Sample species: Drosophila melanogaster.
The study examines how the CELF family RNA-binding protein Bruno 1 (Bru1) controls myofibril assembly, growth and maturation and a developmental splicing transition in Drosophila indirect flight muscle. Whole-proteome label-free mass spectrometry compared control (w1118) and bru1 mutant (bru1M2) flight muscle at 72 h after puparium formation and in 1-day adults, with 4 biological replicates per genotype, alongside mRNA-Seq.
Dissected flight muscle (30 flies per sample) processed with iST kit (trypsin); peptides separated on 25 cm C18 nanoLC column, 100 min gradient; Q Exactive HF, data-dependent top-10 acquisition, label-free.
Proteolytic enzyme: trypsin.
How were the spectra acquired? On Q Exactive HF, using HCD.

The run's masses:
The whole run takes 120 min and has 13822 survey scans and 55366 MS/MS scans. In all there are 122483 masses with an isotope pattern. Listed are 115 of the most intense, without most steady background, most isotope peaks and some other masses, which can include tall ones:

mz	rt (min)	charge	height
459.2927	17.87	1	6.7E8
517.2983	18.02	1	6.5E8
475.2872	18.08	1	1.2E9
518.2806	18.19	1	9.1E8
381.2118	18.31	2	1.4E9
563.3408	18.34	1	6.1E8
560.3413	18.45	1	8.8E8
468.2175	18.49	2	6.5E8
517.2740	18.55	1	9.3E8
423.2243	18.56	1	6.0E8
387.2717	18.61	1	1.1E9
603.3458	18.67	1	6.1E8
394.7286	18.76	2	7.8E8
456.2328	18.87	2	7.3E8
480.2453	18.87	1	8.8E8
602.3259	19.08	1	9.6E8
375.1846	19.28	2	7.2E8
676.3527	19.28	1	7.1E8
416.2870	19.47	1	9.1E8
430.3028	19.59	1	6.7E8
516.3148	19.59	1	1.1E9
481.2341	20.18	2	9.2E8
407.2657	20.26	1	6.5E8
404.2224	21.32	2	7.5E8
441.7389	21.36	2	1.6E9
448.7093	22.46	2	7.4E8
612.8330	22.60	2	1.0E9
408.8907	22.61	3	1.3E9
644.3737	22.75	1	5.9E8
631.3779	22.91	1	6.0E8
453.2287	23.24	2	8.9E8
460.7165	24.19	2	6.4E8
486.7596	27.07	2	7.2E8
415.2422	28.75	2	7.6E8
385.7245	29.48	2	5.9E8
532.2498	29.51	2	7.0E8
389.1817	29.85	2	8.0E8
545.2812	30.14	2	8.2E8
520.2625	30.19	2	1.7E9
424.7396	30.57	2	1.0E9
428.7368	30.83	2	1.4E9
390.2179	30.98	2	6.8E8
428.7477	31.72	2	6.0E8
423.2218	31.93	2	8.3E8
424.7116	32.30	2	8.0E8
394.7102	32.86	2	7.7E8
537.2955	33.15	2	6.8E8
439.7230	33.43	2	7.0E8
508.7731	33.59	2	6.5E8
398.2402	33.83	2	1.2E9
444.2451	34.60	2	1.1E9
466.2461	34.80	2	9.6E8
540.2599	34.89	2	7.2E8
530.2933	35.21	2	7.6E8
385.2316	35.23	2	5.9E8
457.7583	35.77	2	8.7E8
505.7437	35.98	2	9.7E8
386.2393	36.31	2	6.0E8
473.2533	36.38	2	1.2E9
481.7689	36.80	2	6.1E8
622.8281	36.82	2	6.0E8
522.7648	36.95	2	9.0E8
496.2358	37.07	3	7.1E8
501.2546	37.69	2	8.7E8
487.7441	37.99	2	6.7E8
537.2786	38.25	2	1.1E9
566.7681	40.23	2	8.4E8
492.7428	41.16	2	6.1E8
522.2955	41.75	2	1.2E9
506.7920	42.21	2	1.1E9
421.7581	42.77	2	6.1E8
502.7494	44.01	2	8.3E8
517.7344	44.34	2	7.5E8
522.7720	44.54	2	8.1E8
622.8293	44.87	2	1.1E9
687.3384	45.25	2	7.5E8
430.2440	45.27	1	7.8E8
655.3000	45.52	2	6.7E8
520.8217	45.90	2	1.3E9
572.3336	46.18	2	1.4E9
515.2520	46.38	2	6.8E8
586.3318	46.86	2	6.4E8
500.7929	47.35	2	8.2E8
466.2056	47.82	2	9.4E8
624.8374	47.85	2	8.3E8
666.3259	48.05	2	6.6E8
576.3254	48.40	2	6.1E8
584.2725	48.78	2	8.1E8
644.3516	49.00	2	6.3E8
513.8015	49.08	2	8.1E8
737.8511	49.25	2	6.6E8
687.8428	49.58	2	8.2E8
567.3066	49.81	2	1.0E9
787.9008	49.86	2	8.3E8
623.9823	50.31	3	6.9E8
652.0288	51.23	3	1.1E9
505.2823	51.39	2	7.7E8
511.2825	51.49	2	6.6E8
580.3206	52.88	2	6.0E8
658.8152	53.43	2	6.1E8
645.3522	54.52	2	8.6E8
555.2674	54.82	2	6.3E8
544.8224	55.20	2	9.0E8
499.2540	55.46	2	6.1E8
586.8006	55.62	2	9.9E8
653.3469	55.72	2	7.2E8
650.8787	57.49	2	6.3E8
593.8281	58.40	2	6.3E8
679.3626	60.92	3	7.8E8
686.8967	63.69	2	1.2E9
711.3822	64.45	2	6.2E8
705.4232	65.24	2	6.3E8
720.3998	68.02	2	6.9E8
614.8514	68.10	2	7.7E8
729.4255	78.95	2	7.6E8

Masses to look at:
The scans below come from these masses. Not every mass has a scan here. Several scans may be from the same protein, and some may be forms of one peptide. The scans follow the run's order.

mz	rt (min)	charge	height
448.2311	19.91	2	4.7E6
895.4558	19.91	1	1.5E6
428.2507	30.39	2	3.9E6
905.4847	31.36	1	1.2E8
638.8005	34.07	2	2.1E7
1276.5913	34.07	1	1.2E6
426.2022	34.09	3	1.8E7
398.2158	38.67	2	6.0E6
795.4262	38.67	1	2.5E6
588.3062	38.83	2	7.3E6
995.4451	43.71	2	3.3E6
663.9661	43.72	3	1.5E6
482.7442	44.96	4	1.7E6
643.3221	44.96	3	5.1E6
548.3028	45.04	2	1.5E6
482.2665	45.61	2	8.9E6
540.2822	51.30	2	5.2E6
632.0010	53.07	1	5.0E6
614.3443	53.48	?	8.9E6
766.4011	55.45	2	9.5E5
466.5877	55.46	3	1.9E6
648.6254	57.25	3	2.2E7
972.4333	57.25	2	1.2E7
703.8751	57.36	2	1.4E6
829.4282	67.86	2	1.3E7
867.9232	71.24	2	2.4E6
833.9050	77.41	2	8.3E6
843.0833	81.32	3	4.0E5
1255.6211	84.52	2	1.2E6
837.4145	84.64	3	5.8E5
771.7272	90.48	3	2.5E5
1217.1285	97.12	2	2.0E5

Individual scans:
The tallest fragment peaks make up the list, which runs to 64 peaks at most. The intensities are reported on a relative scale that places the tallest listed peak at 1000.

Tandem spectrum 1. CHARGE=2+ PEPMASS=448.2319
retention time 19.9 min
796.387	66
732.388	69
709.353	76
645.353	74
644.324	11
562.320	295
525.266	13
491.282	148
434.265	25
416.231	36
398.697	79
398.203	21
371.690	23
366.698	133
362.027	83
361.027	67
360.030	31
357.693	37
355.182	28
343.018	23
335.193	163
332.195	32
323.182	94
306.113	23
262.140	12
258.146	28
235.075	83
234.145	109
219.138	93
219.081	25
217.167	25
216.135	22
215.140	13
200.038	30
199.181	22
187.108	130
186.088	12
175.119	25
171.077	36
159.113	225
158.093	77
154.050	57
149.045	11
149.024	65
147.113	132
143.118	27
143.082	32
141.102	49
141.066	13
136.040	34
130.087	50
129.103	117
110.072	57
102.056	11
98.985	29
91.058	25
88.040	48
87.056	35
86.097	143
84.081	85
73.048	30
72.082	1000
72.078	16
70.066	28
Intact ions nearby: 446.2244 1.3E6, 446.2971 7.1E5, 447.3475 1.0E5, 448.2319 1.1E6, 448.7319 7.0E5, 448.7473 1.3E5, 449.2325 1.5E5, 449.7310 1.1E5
Rank 1: VSM[Oxidation]AGVTSK (firm, 99%)
Source protein: Aspartate aminotransferase (Got2-RA, H5V866)
Ions assigned:
72.082: Imm-V
84.081: Imm-K-NH3
129.103: y(1)-H2O
130.087: y(1)-NH3
147.113: y(1)
159.113: a(2)
187.108: b(2)
216.135: y(2)-H2O
219.081: M[Oxidation]A internal
234.145: y(2)
235.075: SM[Oxidation] internal
258.146: GVT internal
306.113: SM[Oxidation]A internal
323.182: y(7)-CH4SO^2
335.193: y(3)
355.182: y(7)^2
366.698: y(8)-CH4SO^2
398.203: b(5)-CH4SO
398.697: y(8)^2
416.231: p-CH4SO^2
434.265: y(4)
491.282: y(5)
562.320: y(6)
645.353: y(7)-CH4SO
709.353: y(7)
732.388: y(8)-CH4SO
796.387: y(8)

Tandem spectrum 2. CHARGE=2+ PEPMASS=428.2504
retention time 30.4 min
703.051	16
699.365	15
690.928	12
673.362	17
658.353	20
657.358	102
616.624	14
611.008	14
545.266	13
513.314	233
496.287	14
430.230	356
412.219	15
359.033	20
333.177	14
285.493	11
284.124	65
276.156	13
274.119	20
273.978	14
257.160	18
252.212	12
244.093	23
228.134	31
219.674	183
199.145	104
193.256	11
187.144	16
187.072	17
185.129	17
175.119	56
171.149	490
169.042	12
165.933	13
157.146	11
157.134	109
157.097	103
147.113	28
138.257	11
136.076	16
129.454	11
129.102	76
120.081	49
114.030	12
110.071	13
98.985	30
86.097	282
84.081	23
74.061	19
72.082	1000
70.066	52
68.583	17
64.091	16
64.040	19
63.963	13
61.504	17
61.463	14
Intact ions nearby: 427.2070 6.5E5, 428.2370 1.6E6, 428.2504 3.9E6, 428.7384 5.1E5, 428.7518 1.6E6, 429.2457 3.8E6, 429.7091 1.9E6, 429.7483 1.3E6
Rank 1: VVLNPGEK (firm, 98%)
Source protein: UNC93-like protein (CG4928, Q9Y115)
Ions assigned:
70.066: Imm-P
72.082: Imm-V
84.081: Imm-K-NH3
86.097: Imm-L/I
129.102: y(1)-H2O
147.113: y(1)
171.149: a(2)
187.072: GE internal
199.145: b(2)
228.134: LN internal
276.156: y(2)
284.124: PGE internal
333.177: y(3)
412.219: y(4)-H2O
430.230: y(4)
657.358: y(6)

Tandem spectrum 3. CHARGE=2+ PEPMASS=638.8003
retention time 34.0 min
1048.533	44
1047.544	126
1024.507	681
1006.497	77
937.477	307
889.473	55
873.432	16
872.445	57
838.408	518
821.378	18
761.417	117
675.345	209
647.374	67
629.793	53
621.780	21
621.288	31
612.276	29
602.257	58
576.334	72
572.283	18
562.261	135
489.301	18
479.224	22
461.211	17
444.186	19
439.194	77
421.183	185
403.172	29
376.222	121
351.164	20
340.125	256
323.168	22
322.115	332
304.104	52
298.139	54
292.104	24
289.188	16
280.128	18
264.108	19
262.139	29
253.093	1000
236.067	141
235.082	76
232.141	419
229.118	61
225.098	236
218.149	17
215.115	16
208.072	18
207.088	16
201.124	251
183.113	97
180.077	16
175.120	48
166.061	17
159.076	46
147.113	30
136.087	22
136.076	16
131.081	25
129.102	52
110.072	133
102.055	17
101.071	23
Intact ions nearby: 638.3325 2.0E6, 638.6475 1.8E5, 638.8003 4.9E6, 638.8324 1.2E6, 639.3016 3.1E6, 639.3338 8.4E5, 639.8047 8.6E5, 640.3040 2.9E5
Rank 1: DHSVYLTNDGR (firm, 99%)
Source protein: Aspartate aminotransferase (Got2-RA, H5V866)
Ions assigned:
110.072: Imm-H
136.076: Imm-Y
175.120: y(1)
215.115: y(2)-NH3
225.098: a(2)
232.141: y(2)
235.082: b(2)-H2O
253.093: b(2)
322.115: b(3)-H2O
340.125: b(3)
376.222: VYL internal
421.183: b(4)-H2O
439.194: b(4)
444.186: y(4)-NH3
461.211: y(4)
562.261: y(5)
572.283: y(10)-H2O^2
602.257: b(5)
629.793: p-H2O^2
675.345: y(6)
821.378: y(7)-NH3
838.408: y(7)
937.477: y(8)
1006.497: y(9)-H2O
1024.507: y(9)

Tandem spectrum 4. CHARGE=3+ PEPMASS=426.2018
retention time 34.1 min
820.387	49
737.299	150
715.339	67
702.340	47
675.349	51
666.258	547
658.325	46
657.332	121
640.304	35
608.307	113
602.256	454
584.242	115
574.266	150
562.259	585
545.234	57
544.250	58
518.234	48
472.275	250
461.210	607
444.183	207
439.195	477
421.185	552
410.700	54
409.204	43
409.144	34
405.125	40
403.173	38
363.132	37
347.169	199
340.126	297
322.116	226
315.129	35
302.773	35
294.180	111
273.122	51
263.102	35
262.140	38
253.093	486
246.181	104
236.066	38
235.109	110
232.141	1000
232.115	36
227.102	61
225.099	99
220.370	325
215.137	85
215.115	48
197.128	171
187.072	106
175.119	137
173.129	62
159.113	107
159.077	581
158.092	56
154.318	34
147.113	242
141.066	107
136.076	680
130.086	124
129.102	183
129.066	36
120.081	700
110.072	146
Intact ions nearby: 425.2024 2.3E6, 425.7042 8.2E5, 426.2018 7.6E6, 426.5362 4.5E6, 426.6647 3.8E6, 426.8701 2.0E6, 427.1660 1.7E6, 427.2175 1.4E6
The same neutral mass as scan 3, in a different charge state and at about the same time. Recurring here: scan 3's b(3), b(4), b(5), y(1), y(2), y(4), y(5) and y(6).
Rank 1: DHSVYLTNDGR (firm, 99%)
Source protein: Aspartate aminotransferase (Got2-RA, H5V866)
Ions assigned:
110.072: Imm-H
136.076: Imm-Y
158.092: y(1)-NH3
175.119: y(1)
197.128: LT-H2O internal
215.115: y(2)-NH3
215.137: LT internal
225.099: a(2)
232.141: y(2)
253.093: b(2)
273.122: y(5)-NH3^2
322.116: b(3)-H2O
340.126: b(3)
347.169: y(3)
410.700: y(7)-H2O^2
421.185: b(4)-H2O
439.195: b(4)
444.183: y(4)-NH3
461.210: y(4)
544.250: y(5)-H2O
545.234: y(5)-NH3
562.259: y(5)
574.266: a(5)
584.242: b(5)-H2O
602.256: b(5)
657.332: y(6)-H2O
658.325: y(6)-NH3
675.349: y(6)
715.339: b(6)
820.387: y(7)-H2O

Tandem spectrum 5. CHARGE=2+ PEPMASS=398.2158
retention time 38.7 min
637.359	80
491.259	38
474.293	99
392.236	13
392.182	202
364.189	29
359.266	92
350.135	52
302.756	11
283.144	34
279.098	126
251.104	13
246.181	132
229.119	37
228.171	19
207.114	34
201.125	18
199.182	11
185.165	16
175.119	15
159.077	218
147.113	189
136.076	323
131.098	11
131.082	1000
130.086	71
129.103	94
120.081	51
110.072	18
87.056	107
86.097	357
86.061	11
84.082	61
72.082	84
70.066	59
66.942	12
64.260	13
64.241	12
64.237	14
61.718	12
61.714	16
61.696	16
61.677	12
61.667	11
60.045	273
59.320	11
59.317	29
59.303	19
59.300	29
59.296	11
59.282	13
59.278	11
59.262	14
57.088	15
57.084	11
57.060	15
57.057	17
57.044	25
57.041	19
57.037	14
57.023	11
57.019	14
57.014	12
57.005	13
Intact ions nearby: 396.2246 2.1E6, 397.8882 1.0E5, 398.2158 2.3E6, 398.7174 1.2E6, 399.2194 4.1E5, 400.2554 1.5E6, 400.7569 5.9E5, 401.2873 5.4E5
Rank 1: SAYDLVK (firm, 99%)
Source protein: Chitinase-like protein Idgf2 (Idgf2, Q9V3D4)
Ions assigned:
60.045: a(1)
72.082: Imm-V
84.082: Imm-K-NH3
86.097: Imm-L/I
129.103: y(1)-H2O
130.086: y(1)-NH3
131.082: a(2)
136.076: Imm-Y
147.113: y(1)
159.077: b(2)
201.125: DL-CO internal
228.171: y(2)-H2O
229.119: DL internal
246.181: y(2)
251.104: YD-CO internal
279.098: YD internal
350.135: AYD internal
359.266: y(3)
392.182: YDL internal
474.293: y(4)
637.359: y(5)

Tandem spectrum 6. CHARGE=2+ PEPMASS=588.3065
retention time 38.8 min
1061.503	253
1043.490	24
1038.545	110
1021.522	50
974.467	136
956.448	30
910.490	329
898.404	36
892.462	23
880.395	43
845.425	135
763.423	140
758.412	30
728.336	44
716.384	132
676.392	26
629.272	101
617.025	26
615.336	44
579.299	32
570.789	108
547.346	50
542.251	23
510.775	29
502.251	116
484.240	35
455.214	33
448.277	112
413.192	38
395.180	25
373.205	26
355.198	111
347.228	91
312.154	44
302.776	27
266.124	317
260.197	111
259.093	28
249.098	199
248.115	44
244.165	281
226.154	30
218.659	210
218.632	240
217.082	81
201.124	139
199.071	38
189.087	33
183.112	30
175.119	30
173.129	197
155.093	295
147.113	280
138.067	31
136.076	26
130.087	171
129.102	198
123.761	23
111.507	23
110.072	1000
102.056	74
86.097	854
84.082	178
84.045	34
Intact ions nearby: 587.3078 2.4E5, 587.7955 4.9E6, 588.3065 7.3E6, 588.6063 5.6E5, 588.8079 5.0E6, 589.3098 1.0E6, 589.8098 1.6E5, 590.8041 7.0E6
Rank 1: HQFSEVTSLK (firm, 99%)
Source protein: Chitinase-like protein Idgf2 (Idgf2, Q9V3D4)
Ions assigned:
84.045: Imm-E-H2O
84.082: Imm-K-NH3
86.097: Imm-L/I
102.056: Imm-E
110.072: Imm-H
129.102: y(1)-H2O
130.087: y(1)-NH3
147.113: y(1)
189.087: TS internal
199.071: SE-H2O internal
217.082: SE internal
248.115: b(2)-H2O
249.098: b(2)-NH3
260.197: y(2)
266.124: b(2)
347.228: y(3)
373.205: y(7)-H2O^2
395.180: b(3)-H2O
413.192: b(3)
448.277: y(4)
510.775: y(9)-H2O^2
547.346: y(5)
579.299: p-H2O^2
629.272: b(5)
676.392: y(6)
728.336: b(6)
763.423: y(7)
892.462: y(8)-H2O
898.404: b(8)-H2O
910.490: y(8)
1021.522: y(9)-NH3
1038.545: y(9)
Likely interfering peptide: ISEETIEEPK, 2+, precursor 587.79. Ions: b(2) 201.124, y(2) 244.165, y(4) 502.251, y(5) 615.336, y(6) 716.384, y(7) 845.425, y(8) 974.467, y(9) 1061.503

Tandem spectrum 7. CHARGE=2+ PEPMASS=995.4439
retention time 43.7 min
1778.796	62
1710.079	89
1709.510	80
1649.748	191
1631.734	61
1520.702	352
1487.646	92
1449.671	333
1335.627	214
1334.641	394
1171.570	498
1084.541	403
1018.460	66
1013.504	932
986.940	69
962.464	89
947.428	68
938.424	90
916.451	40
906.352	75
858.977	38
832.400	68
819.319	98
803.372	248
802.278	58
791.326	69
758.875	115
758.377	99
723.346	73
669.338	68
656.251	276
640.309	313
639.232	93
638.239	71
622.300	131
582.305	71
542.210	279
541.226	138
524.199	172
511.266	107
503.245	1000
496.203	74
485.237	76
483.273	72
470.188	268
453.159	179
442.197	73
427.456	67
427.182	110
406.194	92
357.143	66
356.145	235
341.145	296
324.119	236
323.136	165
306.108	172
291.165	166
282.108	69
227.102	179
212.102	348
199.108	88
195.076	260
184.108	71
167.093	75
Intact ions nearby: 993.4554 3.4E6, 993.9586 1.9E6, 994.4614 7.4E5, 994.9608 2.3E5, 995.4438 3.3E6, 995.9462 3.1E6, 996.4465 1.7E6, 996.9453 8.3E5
Rank 1: NPEEADYSAPIYHPDGSK (firm, 99%)
Source protein: Chitinase-like protein Idgf2 (Idgf2, Q9V3D4)
Ions assigned:
184.108: a(2)
195.076: b(2)-NH3
199.108: PE-CO internal
212.102: b(2)
227.102: PE internal
291.165: y(3)
323.136: b(3)-H2O
324.119: b(3)-NH3
341.145: b(3)
356.145: PEE internal
357.143: PDGS internal
406.194: y(4)
427.182: PEEA internal
453.159: b(4)-NH3
470.188: b(4)
485.237: y(5)-H2O
503.245: y(5)
511.266: PIYH internal
524.199: b(5)-NH3
541.226: b(5)
542.210: PEEAD internal
622.300: y(6)-H2O
638.239: b(6)-H2O
639.232: b(6)-NH3
640.309: y(6)
656.251: b(6)
723.346: PIYHPD internal
791.326: a(7)
803.372: y(7)
819.319: b(7)
906.352: b(8)
916.451: y(8)
938.424: y(17)^2
986.940: p-NH3^2
1013.504: y(9)
1084.541: y(10)
1171.570: y(11)
1334.641: y(12)
1449.671: y(13)
1487.646: b(13)
1520.702: y(14)
1631.734: y(15)-H2O
1649.748: y(15)
1778.796: y(16)

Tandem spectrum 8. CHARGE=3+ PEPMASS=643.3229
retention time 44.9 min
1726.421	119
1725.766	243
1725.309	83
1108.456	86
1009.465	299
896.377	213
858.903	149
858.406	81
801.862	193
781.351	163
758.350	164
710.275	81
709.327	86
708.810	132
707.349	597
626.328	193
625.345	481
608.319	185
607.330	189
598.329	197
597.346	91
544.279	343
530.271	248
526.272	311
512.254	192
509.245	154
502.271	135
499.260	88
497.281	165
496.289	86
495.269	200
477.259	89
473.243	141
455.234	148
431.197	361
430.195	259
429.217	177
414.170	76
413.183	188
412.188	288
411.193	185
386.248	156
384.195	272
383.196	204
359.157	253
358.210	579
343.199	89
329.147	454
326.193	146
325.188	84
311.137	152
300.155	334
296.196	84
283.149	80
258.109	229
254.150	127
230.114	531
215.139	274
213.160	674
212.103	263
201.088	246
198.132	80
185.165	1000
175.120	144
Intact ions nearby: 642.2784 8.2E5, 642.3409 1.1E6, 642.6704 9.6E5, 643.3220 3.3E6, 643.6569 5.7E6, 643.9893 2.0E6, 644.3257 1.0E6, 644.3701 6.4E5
Rank 1: VLLSVGGDHDIDPDHPNK (good, 90%)
Source protein: Chitinase-like protein Idgf2 (Idgf2, Q9V3D4)
Ions assigned:
185.165: a(2)
213.160: b(2)
329.147: VGGD internal
358.210: y(3)
477.259: y(4)-H2O
495.269: y(4)
707.349: y(6)
708.810: y(13)^2
758.350: y(14)^2
801.862: y(15)^2
858.406: y(16)^2
858.903: y(16)^2 M+1

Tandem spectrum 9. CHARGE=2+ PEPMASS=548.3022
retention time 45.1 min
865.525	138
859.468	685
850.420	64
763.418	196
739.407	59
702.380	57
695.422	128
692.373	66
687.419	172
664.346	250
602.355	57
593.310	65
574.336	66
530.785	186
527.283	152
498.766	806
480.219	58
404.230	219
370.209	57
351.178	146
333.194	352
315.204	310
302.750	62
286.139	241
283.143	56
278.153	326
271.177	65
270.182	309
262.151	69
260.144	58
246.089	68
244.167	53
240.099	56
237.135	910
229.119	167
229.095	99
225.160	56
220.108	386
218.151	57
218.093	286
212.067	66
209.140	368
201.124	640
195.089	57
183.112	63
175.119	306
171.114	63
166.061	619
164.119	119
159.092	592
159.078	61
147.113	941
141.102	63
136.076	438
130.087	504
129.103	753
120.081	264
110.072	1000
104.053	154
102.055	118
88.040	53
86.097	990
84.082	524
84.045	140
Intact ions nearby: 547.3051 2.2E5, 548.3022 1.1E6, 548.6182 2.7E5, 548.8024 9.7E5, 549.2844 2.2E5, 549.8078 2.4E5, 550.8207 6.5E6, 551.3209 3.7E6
Rank 1: VHGDLGLAWK (firm, 99%)
Source protein: Chitinase-like protein Idgf2 (Idgf2, Q9V3D4)
Ions assigned:
84.082: Imm-K-NH3
86.097: Imm-L/I
88.040: Imm-D
110.072: Imm-H
129.103: y(1)-H2O
130.087: y(1)-NH3
147.113: y(1)
159.092: Imm-W
171.114: LG internal
195.089: HG internal
201.124: DL-CO internal
209.140: a(2)
229.119: DL internal
237.135: b(2)
286.139: GDL internal
333.194: y(2)
404.230: y(3)
498.766: y(9)^2
574.336: y(5)
687.419: y(6)
692.373: b(7)
763.418: b(8)
859.468: y(8)

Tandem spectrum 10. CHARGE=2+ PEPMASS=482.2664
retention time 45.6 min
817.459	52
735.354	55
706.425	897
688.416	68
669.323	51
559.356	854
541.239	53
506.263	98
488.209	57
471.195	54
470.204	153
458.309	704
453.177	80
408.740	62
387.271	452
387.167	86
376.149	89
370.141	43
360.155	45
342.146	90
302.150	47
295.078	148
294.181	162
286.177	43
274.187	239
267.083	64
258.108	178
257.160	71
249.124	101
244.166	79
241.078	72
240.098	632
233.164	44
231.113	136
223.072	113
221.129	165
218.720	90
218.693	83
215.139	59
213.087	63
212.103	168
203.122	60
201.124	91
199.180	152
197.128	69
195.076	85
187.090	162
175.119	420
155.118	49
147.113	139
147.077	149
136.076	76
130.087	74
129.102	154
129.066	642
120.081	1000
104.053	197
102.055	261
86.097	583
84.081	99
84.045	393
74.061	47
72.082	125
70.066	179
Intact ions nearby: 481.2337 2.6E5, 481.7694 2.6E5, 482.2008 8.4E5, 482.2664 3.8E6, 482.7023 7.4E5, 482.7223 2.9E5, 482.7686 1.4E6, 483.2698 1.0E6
Rank 1: EQFTALVR (firm, 99%)
Source protein: Chitinase-like protein Idgf2 (Idgf2, Q9V3D4)
Ions assigned:
72.082: Imm-V
74.061: Imm-T
84.045: Imm-E-H2O
86.097: Imm-L/I
102.055: a(1)
120.081: Imm-F
175.119: y(1)
221.129: FT-CO internal
231.113: FT-H2O internal
240.098: b(2)-H2O
249.124: FT internal
257.160: y(2)-NH3
258.108: b(2)
274.187: y(2)
286.177: TAL internal
387.167: b(3)-H2O
387.271: y(3)
408.740: y(7)-H2O^2
458.309: y(4)
488.209: b(4)-H2O
559.356: y(5)
688.416: y(6)-H2O
706.425: y(6)
817.459: y(7)-NH3

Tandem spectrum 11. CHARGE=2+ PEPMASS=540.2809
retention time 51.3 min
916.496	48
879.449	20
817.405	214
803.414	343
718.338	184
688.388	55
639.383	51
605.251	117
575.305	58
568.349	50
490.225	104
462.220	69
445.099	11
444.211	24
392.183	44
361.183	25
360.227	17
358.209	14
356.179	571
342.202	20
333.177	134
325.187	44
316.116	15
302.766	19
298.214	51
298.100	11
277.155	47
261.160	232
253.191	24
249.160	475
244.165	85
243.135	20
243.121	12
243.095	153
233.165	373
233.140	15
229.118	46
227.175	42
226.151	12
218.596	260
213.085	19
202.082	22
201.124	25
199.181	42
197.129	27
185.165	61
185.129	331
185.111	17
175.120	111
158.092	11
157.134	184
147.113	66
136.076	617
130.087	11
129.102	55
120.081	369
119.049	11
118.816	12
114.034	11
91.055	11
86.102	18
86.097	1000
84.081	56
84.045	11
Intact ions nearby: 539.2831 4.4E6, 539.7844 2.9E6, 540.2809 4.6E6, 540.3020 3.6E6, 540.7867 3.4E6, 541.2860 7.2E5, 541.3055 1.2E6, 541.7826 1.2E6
Rank 1: YIDLLEGEK (good, 90%)
Source protein: Chitinase-like protein Idgf2 (Idgf2, Q9V3D4)
Ions assigned:
84.045: Imm-E-H2O
84.081: Imm-K-NH3
86.097: Imm-L/I
129.102: y(1)-H2O
130.087: y(1)-NH3
136.076: Imm-Y
147.113: y(1)
199.181: LL-CO internal
201.124: ID-CO internal
227.175: LL internal
229.118: ID internal
243.135: LE internal
249.160: a(2)
277.155: b(2)
316.116: EGE internal
333.177: y(3)
342.202: IDL internal
392.183: b(3)
444.211: y(4)-H2O
462.220: y(4)
575.305: y(5)
688.388: y(6)
803.414: y(7)
916.496: y(8)

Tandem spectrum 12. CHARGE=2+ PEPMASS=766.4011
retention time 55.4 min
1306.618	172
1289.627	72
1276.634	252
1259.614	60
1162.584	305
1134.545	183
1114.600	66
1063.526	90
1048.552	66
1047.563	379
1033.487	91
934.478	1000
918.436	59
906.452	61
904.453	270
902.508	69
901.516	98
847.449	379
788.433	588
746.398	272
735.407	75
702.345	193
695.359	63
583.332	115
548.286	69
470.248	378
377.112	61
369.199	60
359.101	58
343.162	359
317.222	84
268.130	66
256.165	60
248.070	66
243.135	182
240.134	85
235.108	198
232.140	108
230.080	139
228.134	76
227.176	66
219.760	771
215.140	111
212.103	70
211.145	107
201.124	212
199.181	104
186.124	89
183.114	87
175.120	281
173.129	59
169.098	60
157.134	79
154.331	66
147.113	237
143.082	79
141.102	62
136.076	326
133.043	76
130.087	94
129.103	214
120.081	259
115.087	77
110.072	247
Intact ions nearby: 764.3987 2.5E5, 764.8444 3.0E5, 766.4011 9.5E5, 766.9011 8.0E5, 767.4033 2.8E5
Rank 1: AALNDLSTYITHGR (firm, 99%)
Source protein: Widerborst, isoform H (wdb, A0A6F7R657)
Ions assigned:
110.072: Imm-H
115.087: a(2)
136.076: Imm-Y
143.082: b(2)
173.129: LS-CO internal
175.120: y(1)
183.114: LS-H2O internal
201.124: LS internal
215.140: IT internal
228.134: LN internal
230.080: ND internal
232.140: y(2)
256.165: b(3)
343.162: LND internal
369.199: y(3)
470.248: y(4)
583.332: y(5)
695.359: y(12)^2
746.398: y(6)
847.449: y(7)
934.478: y(8)
1047.563: y(9)
1162.584: y(10)
1259.614: y(11)-NH3
1276.634: y(11)
Likely interfering peptide: LLTATESEVATQNR, 2+, precursor 766.90. Ions: b(2) 227.176, y(8) 904.453, y(9) 1033.487, y(10) 1134.545, y(12) 1306.618

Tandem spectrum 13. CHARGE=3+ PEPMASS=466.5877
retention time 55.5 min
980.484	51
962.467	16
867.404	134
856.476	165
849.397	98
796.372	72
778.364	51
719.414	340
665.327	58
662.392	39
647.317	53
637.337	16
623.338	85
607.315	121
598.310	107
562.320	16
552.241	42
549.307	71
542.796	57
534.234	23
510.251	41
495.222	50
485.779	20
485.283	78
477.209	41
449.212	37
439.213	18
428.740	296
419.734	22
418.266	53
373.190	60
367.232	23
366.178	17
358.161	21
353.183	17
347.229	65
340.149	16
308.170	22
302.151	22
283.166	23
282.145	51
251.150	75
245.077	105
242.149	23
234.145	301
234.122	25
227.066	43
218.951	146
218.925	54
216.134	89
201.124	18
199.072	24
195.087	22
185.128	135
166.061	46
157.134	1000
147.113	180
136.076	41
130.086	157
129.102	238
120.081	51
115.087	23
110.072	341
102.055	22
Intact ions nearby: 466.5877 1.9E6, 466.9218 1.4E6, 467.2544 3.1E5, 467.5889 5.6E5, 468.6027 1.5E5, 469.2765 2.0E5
Rank 1: AIEDIHGLMALSK (firm, 99%)
Source protein: Eukaryotic translation initiation factor 3 subunit A (eIF3a, Q9VN25)
Ions assigned:
102.055: Imm-E
110.072: Imm-H
129.102: y(1)-H2O
130.086: y(1)-NH3
147.113: y(1)
157.134: a(2)
185.128: b(2)
195.087: HG internal
201.124: y(4)-NH3^2
216.134: y(2)-H2O
227.066: ED-H2O internal
234.145: y(2)
245.077: ED internal
251.150: IH internal
302.151: GLM internal
308.170: IHG internal
340.149: IED-H2O internal
347.229: y(3)
358.161: IED internal
366.178: DIH internal
373.190: GLMA internal
418.266: y(4)
419.734: y(8)-H2O^2
428.740: y(8)^2
439.213: HGLM internal
485.283: y(9)^2
495.222: EDIH internal
542.796: y(10)^2
549.307: y(5)
598.310: y(11)-H2O^2
607.315: y(11)^2
662.392: y(6)
719.414: y(7)
856.476: y(8)
980.484: b(9)

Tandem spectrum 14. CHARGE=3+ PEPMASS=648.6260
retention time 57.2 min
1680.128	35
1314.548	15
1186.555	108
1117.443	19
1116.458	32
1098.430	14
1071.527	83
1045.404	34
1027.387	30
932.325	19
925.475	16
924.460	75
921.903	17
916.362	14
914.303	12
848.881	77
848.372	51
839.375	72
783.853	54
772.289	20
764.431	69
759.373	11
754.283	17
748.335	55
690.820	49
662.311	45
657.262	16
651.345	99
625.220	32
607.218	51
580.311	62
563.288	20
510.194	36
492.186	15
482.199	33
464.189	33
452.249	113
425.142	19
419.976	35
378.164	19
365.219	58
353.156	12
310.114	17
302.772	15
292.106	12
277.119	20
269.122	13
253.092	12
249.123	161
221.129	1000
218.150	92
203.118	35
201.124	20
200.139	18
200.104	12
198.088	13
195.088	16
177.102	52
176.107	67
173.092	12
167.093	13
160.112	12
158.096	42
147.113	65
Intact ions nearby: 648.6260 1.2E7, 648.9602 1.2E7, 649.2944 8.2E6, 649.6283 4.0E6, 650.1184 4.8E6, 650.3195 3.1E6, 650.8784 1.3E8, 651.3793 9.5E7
Rank 1: TFEADGHDFC[Carbamidomethyl]LAQSFAK (firm, 99%)
Source protein: Aspartate aminotransferase (Got2-RA, H5V866)
Ions assigned:
147.113: y(1)
167.093: GH-CO internal
195.088: GH internal
200.104: AQ internal
200.139: y(2)-H2O
201.124: y(2)-NH3
218.150: y(2)
221.129: a(2)
249.123: b(2)
253.092: HD internal
277.119: FE internal
310.114: DGH internal
365.219: y(3)
378.164: b(3)
425.142: DGHD internal
452.249: y(4)
563.288: y(5)-NH3
580.311: y(5)
651.345: y(6)
662.311: y(11)^2
690.820: y(12)^2
748.335: y(13)^2
764.431: y(7)
783.853: y(14)^2
839.375: y(15)-H2O^2
848.372: y(15)^2
848.881: y(15)^2 M+1
921.903: y(16)^2
924.460: y(8)
1071.527: y(9)
1186.555: y(10)

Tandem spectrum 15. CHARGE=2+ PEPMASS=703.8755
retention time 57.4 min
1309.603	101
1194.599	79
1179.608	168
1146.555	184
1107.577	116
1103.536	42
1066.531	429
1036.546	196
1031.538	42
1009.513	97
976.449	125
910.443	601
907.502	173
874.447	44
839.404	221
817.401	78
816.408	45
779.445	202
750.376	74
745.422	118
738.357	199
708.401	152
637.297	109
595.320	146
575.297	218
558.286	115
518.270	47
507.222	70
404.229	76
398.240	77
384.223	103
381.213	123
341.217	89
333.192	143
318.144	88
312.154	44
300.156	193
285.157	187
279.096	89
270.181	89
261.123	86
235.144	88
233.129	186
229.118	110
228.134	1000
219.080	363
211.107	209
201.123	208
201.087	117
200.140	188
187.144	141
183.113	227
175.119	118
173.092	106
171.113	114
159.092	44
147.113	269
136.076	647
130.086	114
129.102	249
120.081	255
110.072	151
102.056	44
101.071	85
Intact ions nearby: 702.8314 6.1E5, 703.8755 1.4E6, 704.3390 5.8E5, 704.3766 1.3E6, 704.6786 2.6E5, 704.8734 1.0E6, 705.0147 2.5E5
Rank 1: INLGVATYGNAWK (firm, 99%)
Source protein: Chitinase-like protein Idgf2 (Idgf2, Q9V3D4)
Ions assigned:
129.102: y(1)-H2O
130.086: y(1)-NH3
136.076: Imm-Y
147.113: y(1)
159.092: Imm-W
171.113: LG internal
173.092: AT internal
200.140: a(2)
211.107: b(2)-NH3
228.134: b(2)
270.181: LGV internal
285.157: NLG internal
333.192: y(2)
341.217: b(3)
381.213: b(4)-NH3
384.223: NLGV internal
398.240: b(4)
404.229: y(3)
518.270: y(4)
575.297: y(5)
738.357: y(6)
839.404: y(7)
910.443: y(8)
1009.513: y(9)
1066.531: y(10)
1179.608: y(11)

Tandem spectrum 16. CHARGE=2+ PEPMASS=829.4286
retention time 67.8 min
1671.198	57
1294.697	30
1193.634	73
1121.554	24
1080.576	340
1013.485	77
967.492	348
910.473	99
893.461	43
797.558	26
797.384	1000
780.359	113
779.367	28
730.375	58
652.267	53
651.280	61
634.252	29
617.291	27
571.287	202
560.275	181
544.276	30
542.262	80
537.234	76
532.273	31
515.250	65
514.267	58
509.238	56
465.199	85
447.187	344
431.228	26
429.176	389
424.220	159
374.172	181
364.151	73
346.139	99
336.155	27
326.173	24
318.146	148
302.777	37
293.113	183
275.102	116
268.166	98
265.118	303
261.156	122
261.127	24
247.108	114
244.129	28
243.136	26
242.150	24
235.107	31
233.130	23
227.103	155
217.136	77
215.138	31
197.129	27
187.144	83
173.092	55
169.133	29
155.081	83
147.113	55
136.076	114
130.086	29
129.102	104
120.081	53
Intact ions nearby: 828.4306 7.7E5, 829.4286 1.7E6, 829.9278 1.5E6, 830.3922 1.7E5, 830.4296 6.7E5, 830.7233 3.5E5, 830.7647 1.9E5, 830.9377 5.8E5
Rank 1: EYATIIGIPEFYNK (firm, 99%)
Source protein: Aspartate aminotransferase (Got2-RA, H5V866)
Ions assigned:
120.081: Imm-F
129.102: y(1)-H2O
130.086: y(1)-NH3
136.076: Imm-Y
147.113: y(1)
155.081: AT-H2O internal
173.092: AT internal
187.144: TI-CO internal
197.129: TI-H2O internal
215.138: TI internal
227.103: PE internal
235.107: YA internal
244.129: y(2)-NH3
261.156: y(2)
265.118: a(2)
268.166: GIP internal
275.102: b(2)-H2O
293.113: b(2)
336.155: a(3)
346.139: b(3)-H2O
364.151: b(3)
374.172: PEF internal
424.220: y(3)
447.187: b(4)-H2O
465.199: b(4)
532.273: y(9)-NH3^2
537.234: PEFY internal
560.275: b(5)-H2O
571.287: y(4)
651.280: PEFYN internal
730.375: b(7)-H2O
779.367: y(6)-H2O
780.359: y(6)-NH3
797.384: y(6)
910.473: y(7)
967.492: y(8)
1080.576: y(9)
1294.697: y(11)

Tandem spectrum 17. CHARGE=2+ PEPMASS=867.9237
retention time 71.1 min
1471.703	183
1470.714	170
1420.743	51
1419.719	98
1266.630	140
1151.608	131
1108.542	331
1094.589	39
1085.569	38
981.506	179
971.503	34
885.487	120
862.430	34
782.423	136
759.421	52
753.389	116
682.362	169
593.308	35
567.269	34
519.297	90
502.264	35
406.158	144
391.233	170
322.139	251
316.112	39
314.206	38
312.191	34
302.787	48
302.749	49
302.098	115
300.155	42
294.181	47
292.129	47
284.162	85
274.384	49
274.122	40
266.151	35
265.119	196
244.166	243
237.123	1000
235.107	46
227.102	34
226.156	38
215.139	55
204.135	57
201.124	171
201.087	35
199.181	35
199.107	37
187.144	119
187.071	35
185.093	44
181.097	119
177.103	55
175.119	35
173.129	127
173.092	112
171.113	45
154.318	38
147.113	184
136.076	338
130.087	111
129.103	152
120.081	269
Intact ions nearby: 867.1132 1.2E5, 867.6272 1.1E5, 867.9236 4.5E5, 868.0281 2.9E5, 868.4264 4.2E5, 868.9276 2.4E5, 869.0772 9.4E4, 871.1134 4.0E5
Rank 1: TYGFDGLDLAYQFPK (firm, 99%)
Source protein: Chitinase-like protein Idgf2 (Idgf2, Q9V3D4)
Ions assigned:
120.081: Imm-F
129.103: y(1)-H2O
130.087: y(1)-NH3
136.076: Imm-Y
147.113: y(1)
171.113: GL internal
226.156: y(2)-H2O
235.107: AY internal
237.123: a(2)
244.166: y(2)
265.119: b(2)
292.129: YQ internal
300.155: DLA internal
322.139: b(3)
391.233: y(3)
502.264: y(4)-NH3
519.297: y(4)
682.362: y(5)
753.389: y(6)
981.506: y(8)
1094.589: y(9)
1151.608: y(10)
1266.630: y(11)
1470.714: y(13)
Likely interfering peptide: SLLPTLPNDYPFTVR, 2+, precursor 866.97. Ions: y(1) 175.119, b(2) 201.124, b(3) 314.206, y(6) 782.423, y(9) 1108.542, y(12) 1419.719

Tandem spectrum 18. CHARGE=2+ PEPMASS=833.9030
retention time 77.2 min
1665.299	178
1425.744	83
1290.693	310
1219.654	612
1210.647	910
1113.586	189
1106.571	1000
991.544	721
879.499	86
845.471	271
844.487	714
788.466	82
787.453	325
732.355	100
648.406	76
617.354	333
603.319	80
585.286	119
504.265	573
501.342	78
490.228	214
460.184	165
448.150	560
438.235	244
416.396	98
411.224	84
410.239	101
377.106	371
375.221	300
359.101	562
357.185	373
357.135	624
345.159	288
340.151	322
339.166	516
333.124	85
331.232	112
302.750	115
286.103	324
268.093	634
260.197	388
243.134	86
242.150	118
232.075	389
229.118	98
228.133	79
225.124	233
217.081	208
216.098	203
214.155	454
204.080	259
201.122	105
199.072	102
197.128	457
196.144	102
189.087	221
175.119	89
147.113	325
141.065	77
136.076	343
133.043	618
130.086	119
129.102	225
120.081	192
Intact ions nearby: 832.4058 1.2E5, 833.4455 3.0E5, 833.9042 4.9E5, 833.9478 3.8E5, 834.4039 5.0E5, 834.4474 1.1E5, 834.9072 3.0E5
Rank 1: DTC[Carbamidomethyl]ALDFGGLIEDLK (firm, 99%)
Source protein: Aspartate aminotransferase (Got2-RA, H5V866)
Ions assigned:
120.081: Imm-F
129.102: y(1)-H2O
130.086: y(1)-NH3
133.043: Imm-C(cam)
147.113: y(1)
189.087: a(2)
199.072: b(2)-H2O
201.122: LD-CO internal
204.080: C[Carbamidomethyl]A-CO internal
217.081: b(2)
225.124: IE-H2O internal
228.133: GGL internal
229.118: LD internal
232.075: C[Carbamidomethyl]A internal
243.134: IE internal
260.197: y(2)
333.124: TC[Carbamidomethyl]A internal
345.159: C[Carbamidomethyl]AL internal
359.101: b(3)-H2O
375.221: y(3)
448.150: b(4)
460.184: C[Carbamidomethyl]ALD internal
504.265: y(4)
617.354: y(5)
787.453: y(7)
991.544: y(9)
1106.571: y(10)
1219.654: y(11)
1290.693: y(12)

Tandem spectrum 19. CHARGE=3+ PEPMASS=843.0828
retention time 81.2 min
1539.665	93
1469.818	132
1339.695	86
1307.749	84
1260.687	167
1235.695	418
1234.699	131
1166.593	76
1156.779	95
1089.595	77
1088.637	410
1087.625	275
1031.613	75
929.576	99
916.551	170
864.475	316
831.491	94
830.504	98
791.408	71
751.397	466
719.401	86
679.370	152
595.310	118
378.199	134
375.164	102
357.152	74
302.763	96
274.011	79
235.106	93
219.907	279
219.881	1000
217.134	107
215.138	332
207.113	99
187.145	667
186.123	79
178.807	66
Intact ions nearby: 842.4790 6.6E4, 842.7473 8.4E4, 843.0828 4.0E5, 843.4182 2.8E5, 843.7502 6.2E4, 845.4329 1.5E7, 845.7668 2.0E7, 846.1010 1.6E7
Rank 1: STWFSEVQM[Oxidation]GPPDAILGVTEAFK at M+1 (good, 90%)
Source protein: Aspartate aminotransferase (Got2-RA, H5V866)
Ions assigned:
357.152: b(3)-H2O
375.164: b(3)
595.310: y(5)
679.370: y(13)^2
751.397: y(7)
864.475: y(8)
1260.687: y(12)

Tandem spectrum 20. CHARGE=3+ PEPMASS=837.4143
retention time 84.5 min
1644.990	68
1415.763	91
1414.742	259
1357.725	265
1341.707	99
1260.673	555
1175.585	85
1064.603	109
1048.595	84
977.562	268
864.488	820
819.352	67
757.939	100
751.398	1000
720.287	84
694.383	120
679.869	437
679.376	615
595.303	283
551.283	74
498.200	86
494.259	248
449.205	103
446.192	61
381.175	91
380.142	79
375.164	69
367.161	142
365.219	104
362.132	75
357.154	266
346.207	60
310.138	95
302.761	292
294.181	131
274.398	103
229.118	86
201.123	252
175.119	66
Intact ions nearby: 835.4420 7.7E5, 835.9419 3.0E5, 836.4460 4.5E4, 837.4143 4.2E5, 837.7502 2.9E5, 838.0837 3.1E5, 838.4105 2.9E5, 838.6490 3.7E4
Rank 1: STWFSEVQMGPPDAILGVTEAFK (firm, 99%)
Source protein: Aspartate aminotransferase (Got2-RA, H5V866)
Ions assigned:
201.123: VT internal
229.118: EV internal
294.181: y(2)
310.138: PPD internal
357.154: b(3)-H2O
365.219: y(3)
367.161: GPPD internal
375.164: b(3)
381.175: PPDA internal
449.205: TEAF internal
494.259: y(4)
595.303: y(5)
679.376: y(13)^2
694.383: y(6)
720.287: b(6)-H2O
751.398: y(7)
819.352: b(7)-H2O
864.488: y(8)
977.562: y(9)
1048.595: y(10)
1260.673: y(12)
1357.725: y(13)
1414.742: y(14)

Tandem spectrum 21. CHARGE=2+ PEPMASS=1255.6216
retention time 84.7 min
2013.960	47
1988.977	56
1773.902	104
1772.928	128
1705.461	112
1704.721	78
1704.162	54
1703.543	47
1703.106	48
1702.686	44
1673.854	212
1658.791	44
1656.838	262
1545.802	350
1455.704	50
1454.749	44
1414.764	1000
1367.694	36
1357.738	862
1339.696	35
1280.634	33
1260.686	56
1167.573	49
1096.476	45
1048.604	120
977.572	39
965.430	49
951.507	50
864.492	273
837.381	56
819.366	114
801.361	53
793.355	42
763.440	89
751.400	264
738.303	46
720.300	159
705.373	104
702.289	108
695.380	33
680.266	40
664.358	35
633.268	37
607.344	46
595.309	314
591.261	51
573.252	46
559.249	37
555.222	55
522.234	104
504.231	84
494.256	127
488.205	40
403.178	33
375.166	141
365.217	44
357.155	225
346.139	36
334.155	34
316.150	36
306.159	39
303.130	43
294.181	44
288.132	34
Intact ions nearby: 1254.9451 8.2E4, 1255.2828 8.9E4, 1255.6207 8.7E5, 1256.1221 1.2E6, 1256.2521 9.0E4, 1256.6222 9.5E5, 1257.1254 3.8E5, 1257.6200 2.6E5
The same neutral mass as scan 20, in a different charge state and at about the same time. Shared peaks include scan 20's y(5), y(7), y(8), y(9), y(10), y(12), y(13) and y(14).
Rank 1: STWFSEVQMGPPDAILGVTEAFK (firm, 99%)
Source protein: Aspartate aminotransferase (Got2-RA, H5V866)
Ions assigned:
288.132: TW internal
294.181: y(2)
306.159: WF-CO internal
316.150: SEV internal
334.155: WF internal
357.155: b(3)-H2O
365.217: y(3)
375.166: b(3)
494.256: y(4)
504.231: b(4)-H2O
522.234: b(4)
591.261: b(5)-H2O
595.309: y(5)
607.344: PPDAIL internal
720.300: b(6)-H2O
738.303: b(6)
751.400: y(7)
819.366: b(7)-H2O
837.381: b(7)
864.492: y(8)
965.430: b(8)
977.572: y(9)
1048.604: y(10)
1096.476: b(9)
1260.686: y(12)
1357.738: y(13)
1414.764: y(14)
1545.802: y(15)
1656.838: y(16)-NH3
1673.854: y(16)
1772.928: y(17)
1988.977: y(19)

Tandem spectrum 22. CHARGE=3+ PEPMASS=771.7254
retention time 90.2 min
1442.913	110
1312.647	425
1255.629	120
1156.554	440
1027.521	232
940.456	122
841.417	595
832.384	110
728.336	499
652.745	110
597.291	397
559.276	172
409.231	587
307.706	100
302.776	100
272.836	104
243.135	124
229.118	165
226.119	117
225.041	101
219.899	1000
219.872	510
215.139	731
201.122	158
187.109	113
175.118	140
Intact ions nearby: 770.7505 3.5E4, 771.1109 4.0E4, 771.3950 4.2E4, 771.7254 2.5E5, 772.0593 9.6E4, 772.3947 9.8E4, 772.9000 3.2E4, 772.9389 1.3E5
Rank 1: no peptide assigned

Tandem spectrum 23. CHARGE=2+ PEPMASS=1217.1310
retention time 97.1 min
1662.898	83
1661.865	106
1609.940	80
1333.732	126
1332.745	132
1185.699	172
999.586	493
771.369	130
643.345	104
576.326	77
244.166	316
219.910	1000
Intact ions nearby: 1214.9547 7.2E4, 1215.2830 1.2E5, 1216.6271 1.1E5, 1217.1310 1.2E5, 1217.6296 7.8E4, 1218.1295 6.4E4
Rank 1: LNWEEVEEAFSVPLTSLMLPK at M+1 (good, 90%)
Source protein: LP09908p (Dmel\CG11095, Q9VY79)
Ions assigned:
244.166: y(2)
643.345: PLTSLM internal
771.369: b(6)
999.586: y(9)
1185.699: y(11)
1332.745: y(12)
1661.865: y(15)

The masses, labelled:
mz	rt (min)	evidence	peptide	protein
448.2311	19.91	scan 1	VSM[Oxidation]AGVTSK	Got2-RA
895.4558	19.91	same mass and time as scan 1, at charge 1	VSM[Oxidation]AGVTSK	Got2-RA
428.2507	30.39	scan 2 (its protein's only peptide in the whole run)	VVLNPGEK	CG4928 (rests on one peptide)
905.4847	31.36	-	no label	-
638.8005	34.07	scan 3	DHSVYLTNDGR	Got2-RA
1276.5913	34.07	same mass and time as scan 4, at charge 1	DHSVYLTNDGR	Got2-RA
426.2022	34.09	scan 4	DHSVYLTNDGR	Got2-RA
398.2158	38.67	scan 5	SAYDLVK	Idgf2
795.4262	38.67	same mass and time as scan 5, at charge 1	SAYDLVK	Idgf2
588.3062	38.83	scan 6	HQFSEVTSLK	Idgf2
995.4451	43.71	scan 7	NPEEADYSAPIYHPDGSK	Idgf2
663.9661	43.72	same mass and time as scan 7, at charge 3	NPEEADYSAPIYHPDGSK	Idgf2
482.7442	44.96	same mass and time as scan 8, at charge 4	VLLSVGGDHDIDPDHPNK	Idgf2
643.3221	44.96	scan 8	VLLSVGGDHDIDPDHPNK	Idgf2
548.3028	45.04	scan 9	VHGDLGLAWK	Idgf2
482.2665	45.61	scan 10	EQFTALVR	Idgf2
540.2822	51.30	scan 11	YIDLLEGEK	Idgf2
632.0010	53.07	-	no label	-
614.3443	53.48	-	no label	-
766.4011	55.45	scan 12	AALNDLSTYITHGR	wdb
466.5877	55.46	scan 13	AIEDIHGLMALSK	eIF3a
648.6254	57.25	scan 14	TFEADGHDFC[Carbamidomethyl]LAQSFAK	Got2-RA
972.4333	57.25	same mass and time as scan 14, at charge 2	TFEADGHDFC[Carbamidomethyl]LAQSFAK	Got2-RA
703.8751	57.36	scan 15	INLGVATYGNAWK	Idgf2
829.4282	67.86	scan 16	EYATIIGIPEFYNK	Got2-RA
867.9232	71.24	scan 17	TYGFDGLDLAYQFPK	Idgf2
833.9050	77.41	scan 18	DTC[Carbamidomethyl]ALDFGGLIEDLK	Got2-RA
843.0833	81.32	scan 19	STWFSEVQM[Oxidation]GPPDAILGVTEAFK at M+1	Got2-RA
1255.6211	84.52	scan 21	STWFSEVQMGPPDAILGVTEAFK	Got2-RA
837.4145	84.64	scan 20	STWFSEVQMGPPDAILGVTEAFK	Got2-RA
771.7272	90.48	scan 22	no label	-
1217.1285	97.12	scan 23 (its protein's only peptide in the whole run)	LNWEEVEEAFSVPLTSLMLPK at M+1	LP09908p (Q9VY79) (rests on one peptide)

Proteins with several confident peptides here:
- Scans 1, 3, 4, 14, 16, 18, 19, 20 and 21: 6 peptides of Aspartate aminotransferase (Got2-RA, H5V866). These scans cover residues 32-54, 97-110, 187-201, 265-281 and 399-418 of its 432 residues.
- Scans 5, 6, 7, 8, 9, 10, 11, 15 and 17: 9 peptides of Chitinase-like protein Idgf2 (Idgf2, Q9V3D4). These scans cover residues 82-91, 99-125, 134-155, 161-170, 191-198, 250-267 and 292-304 of its 440 residues.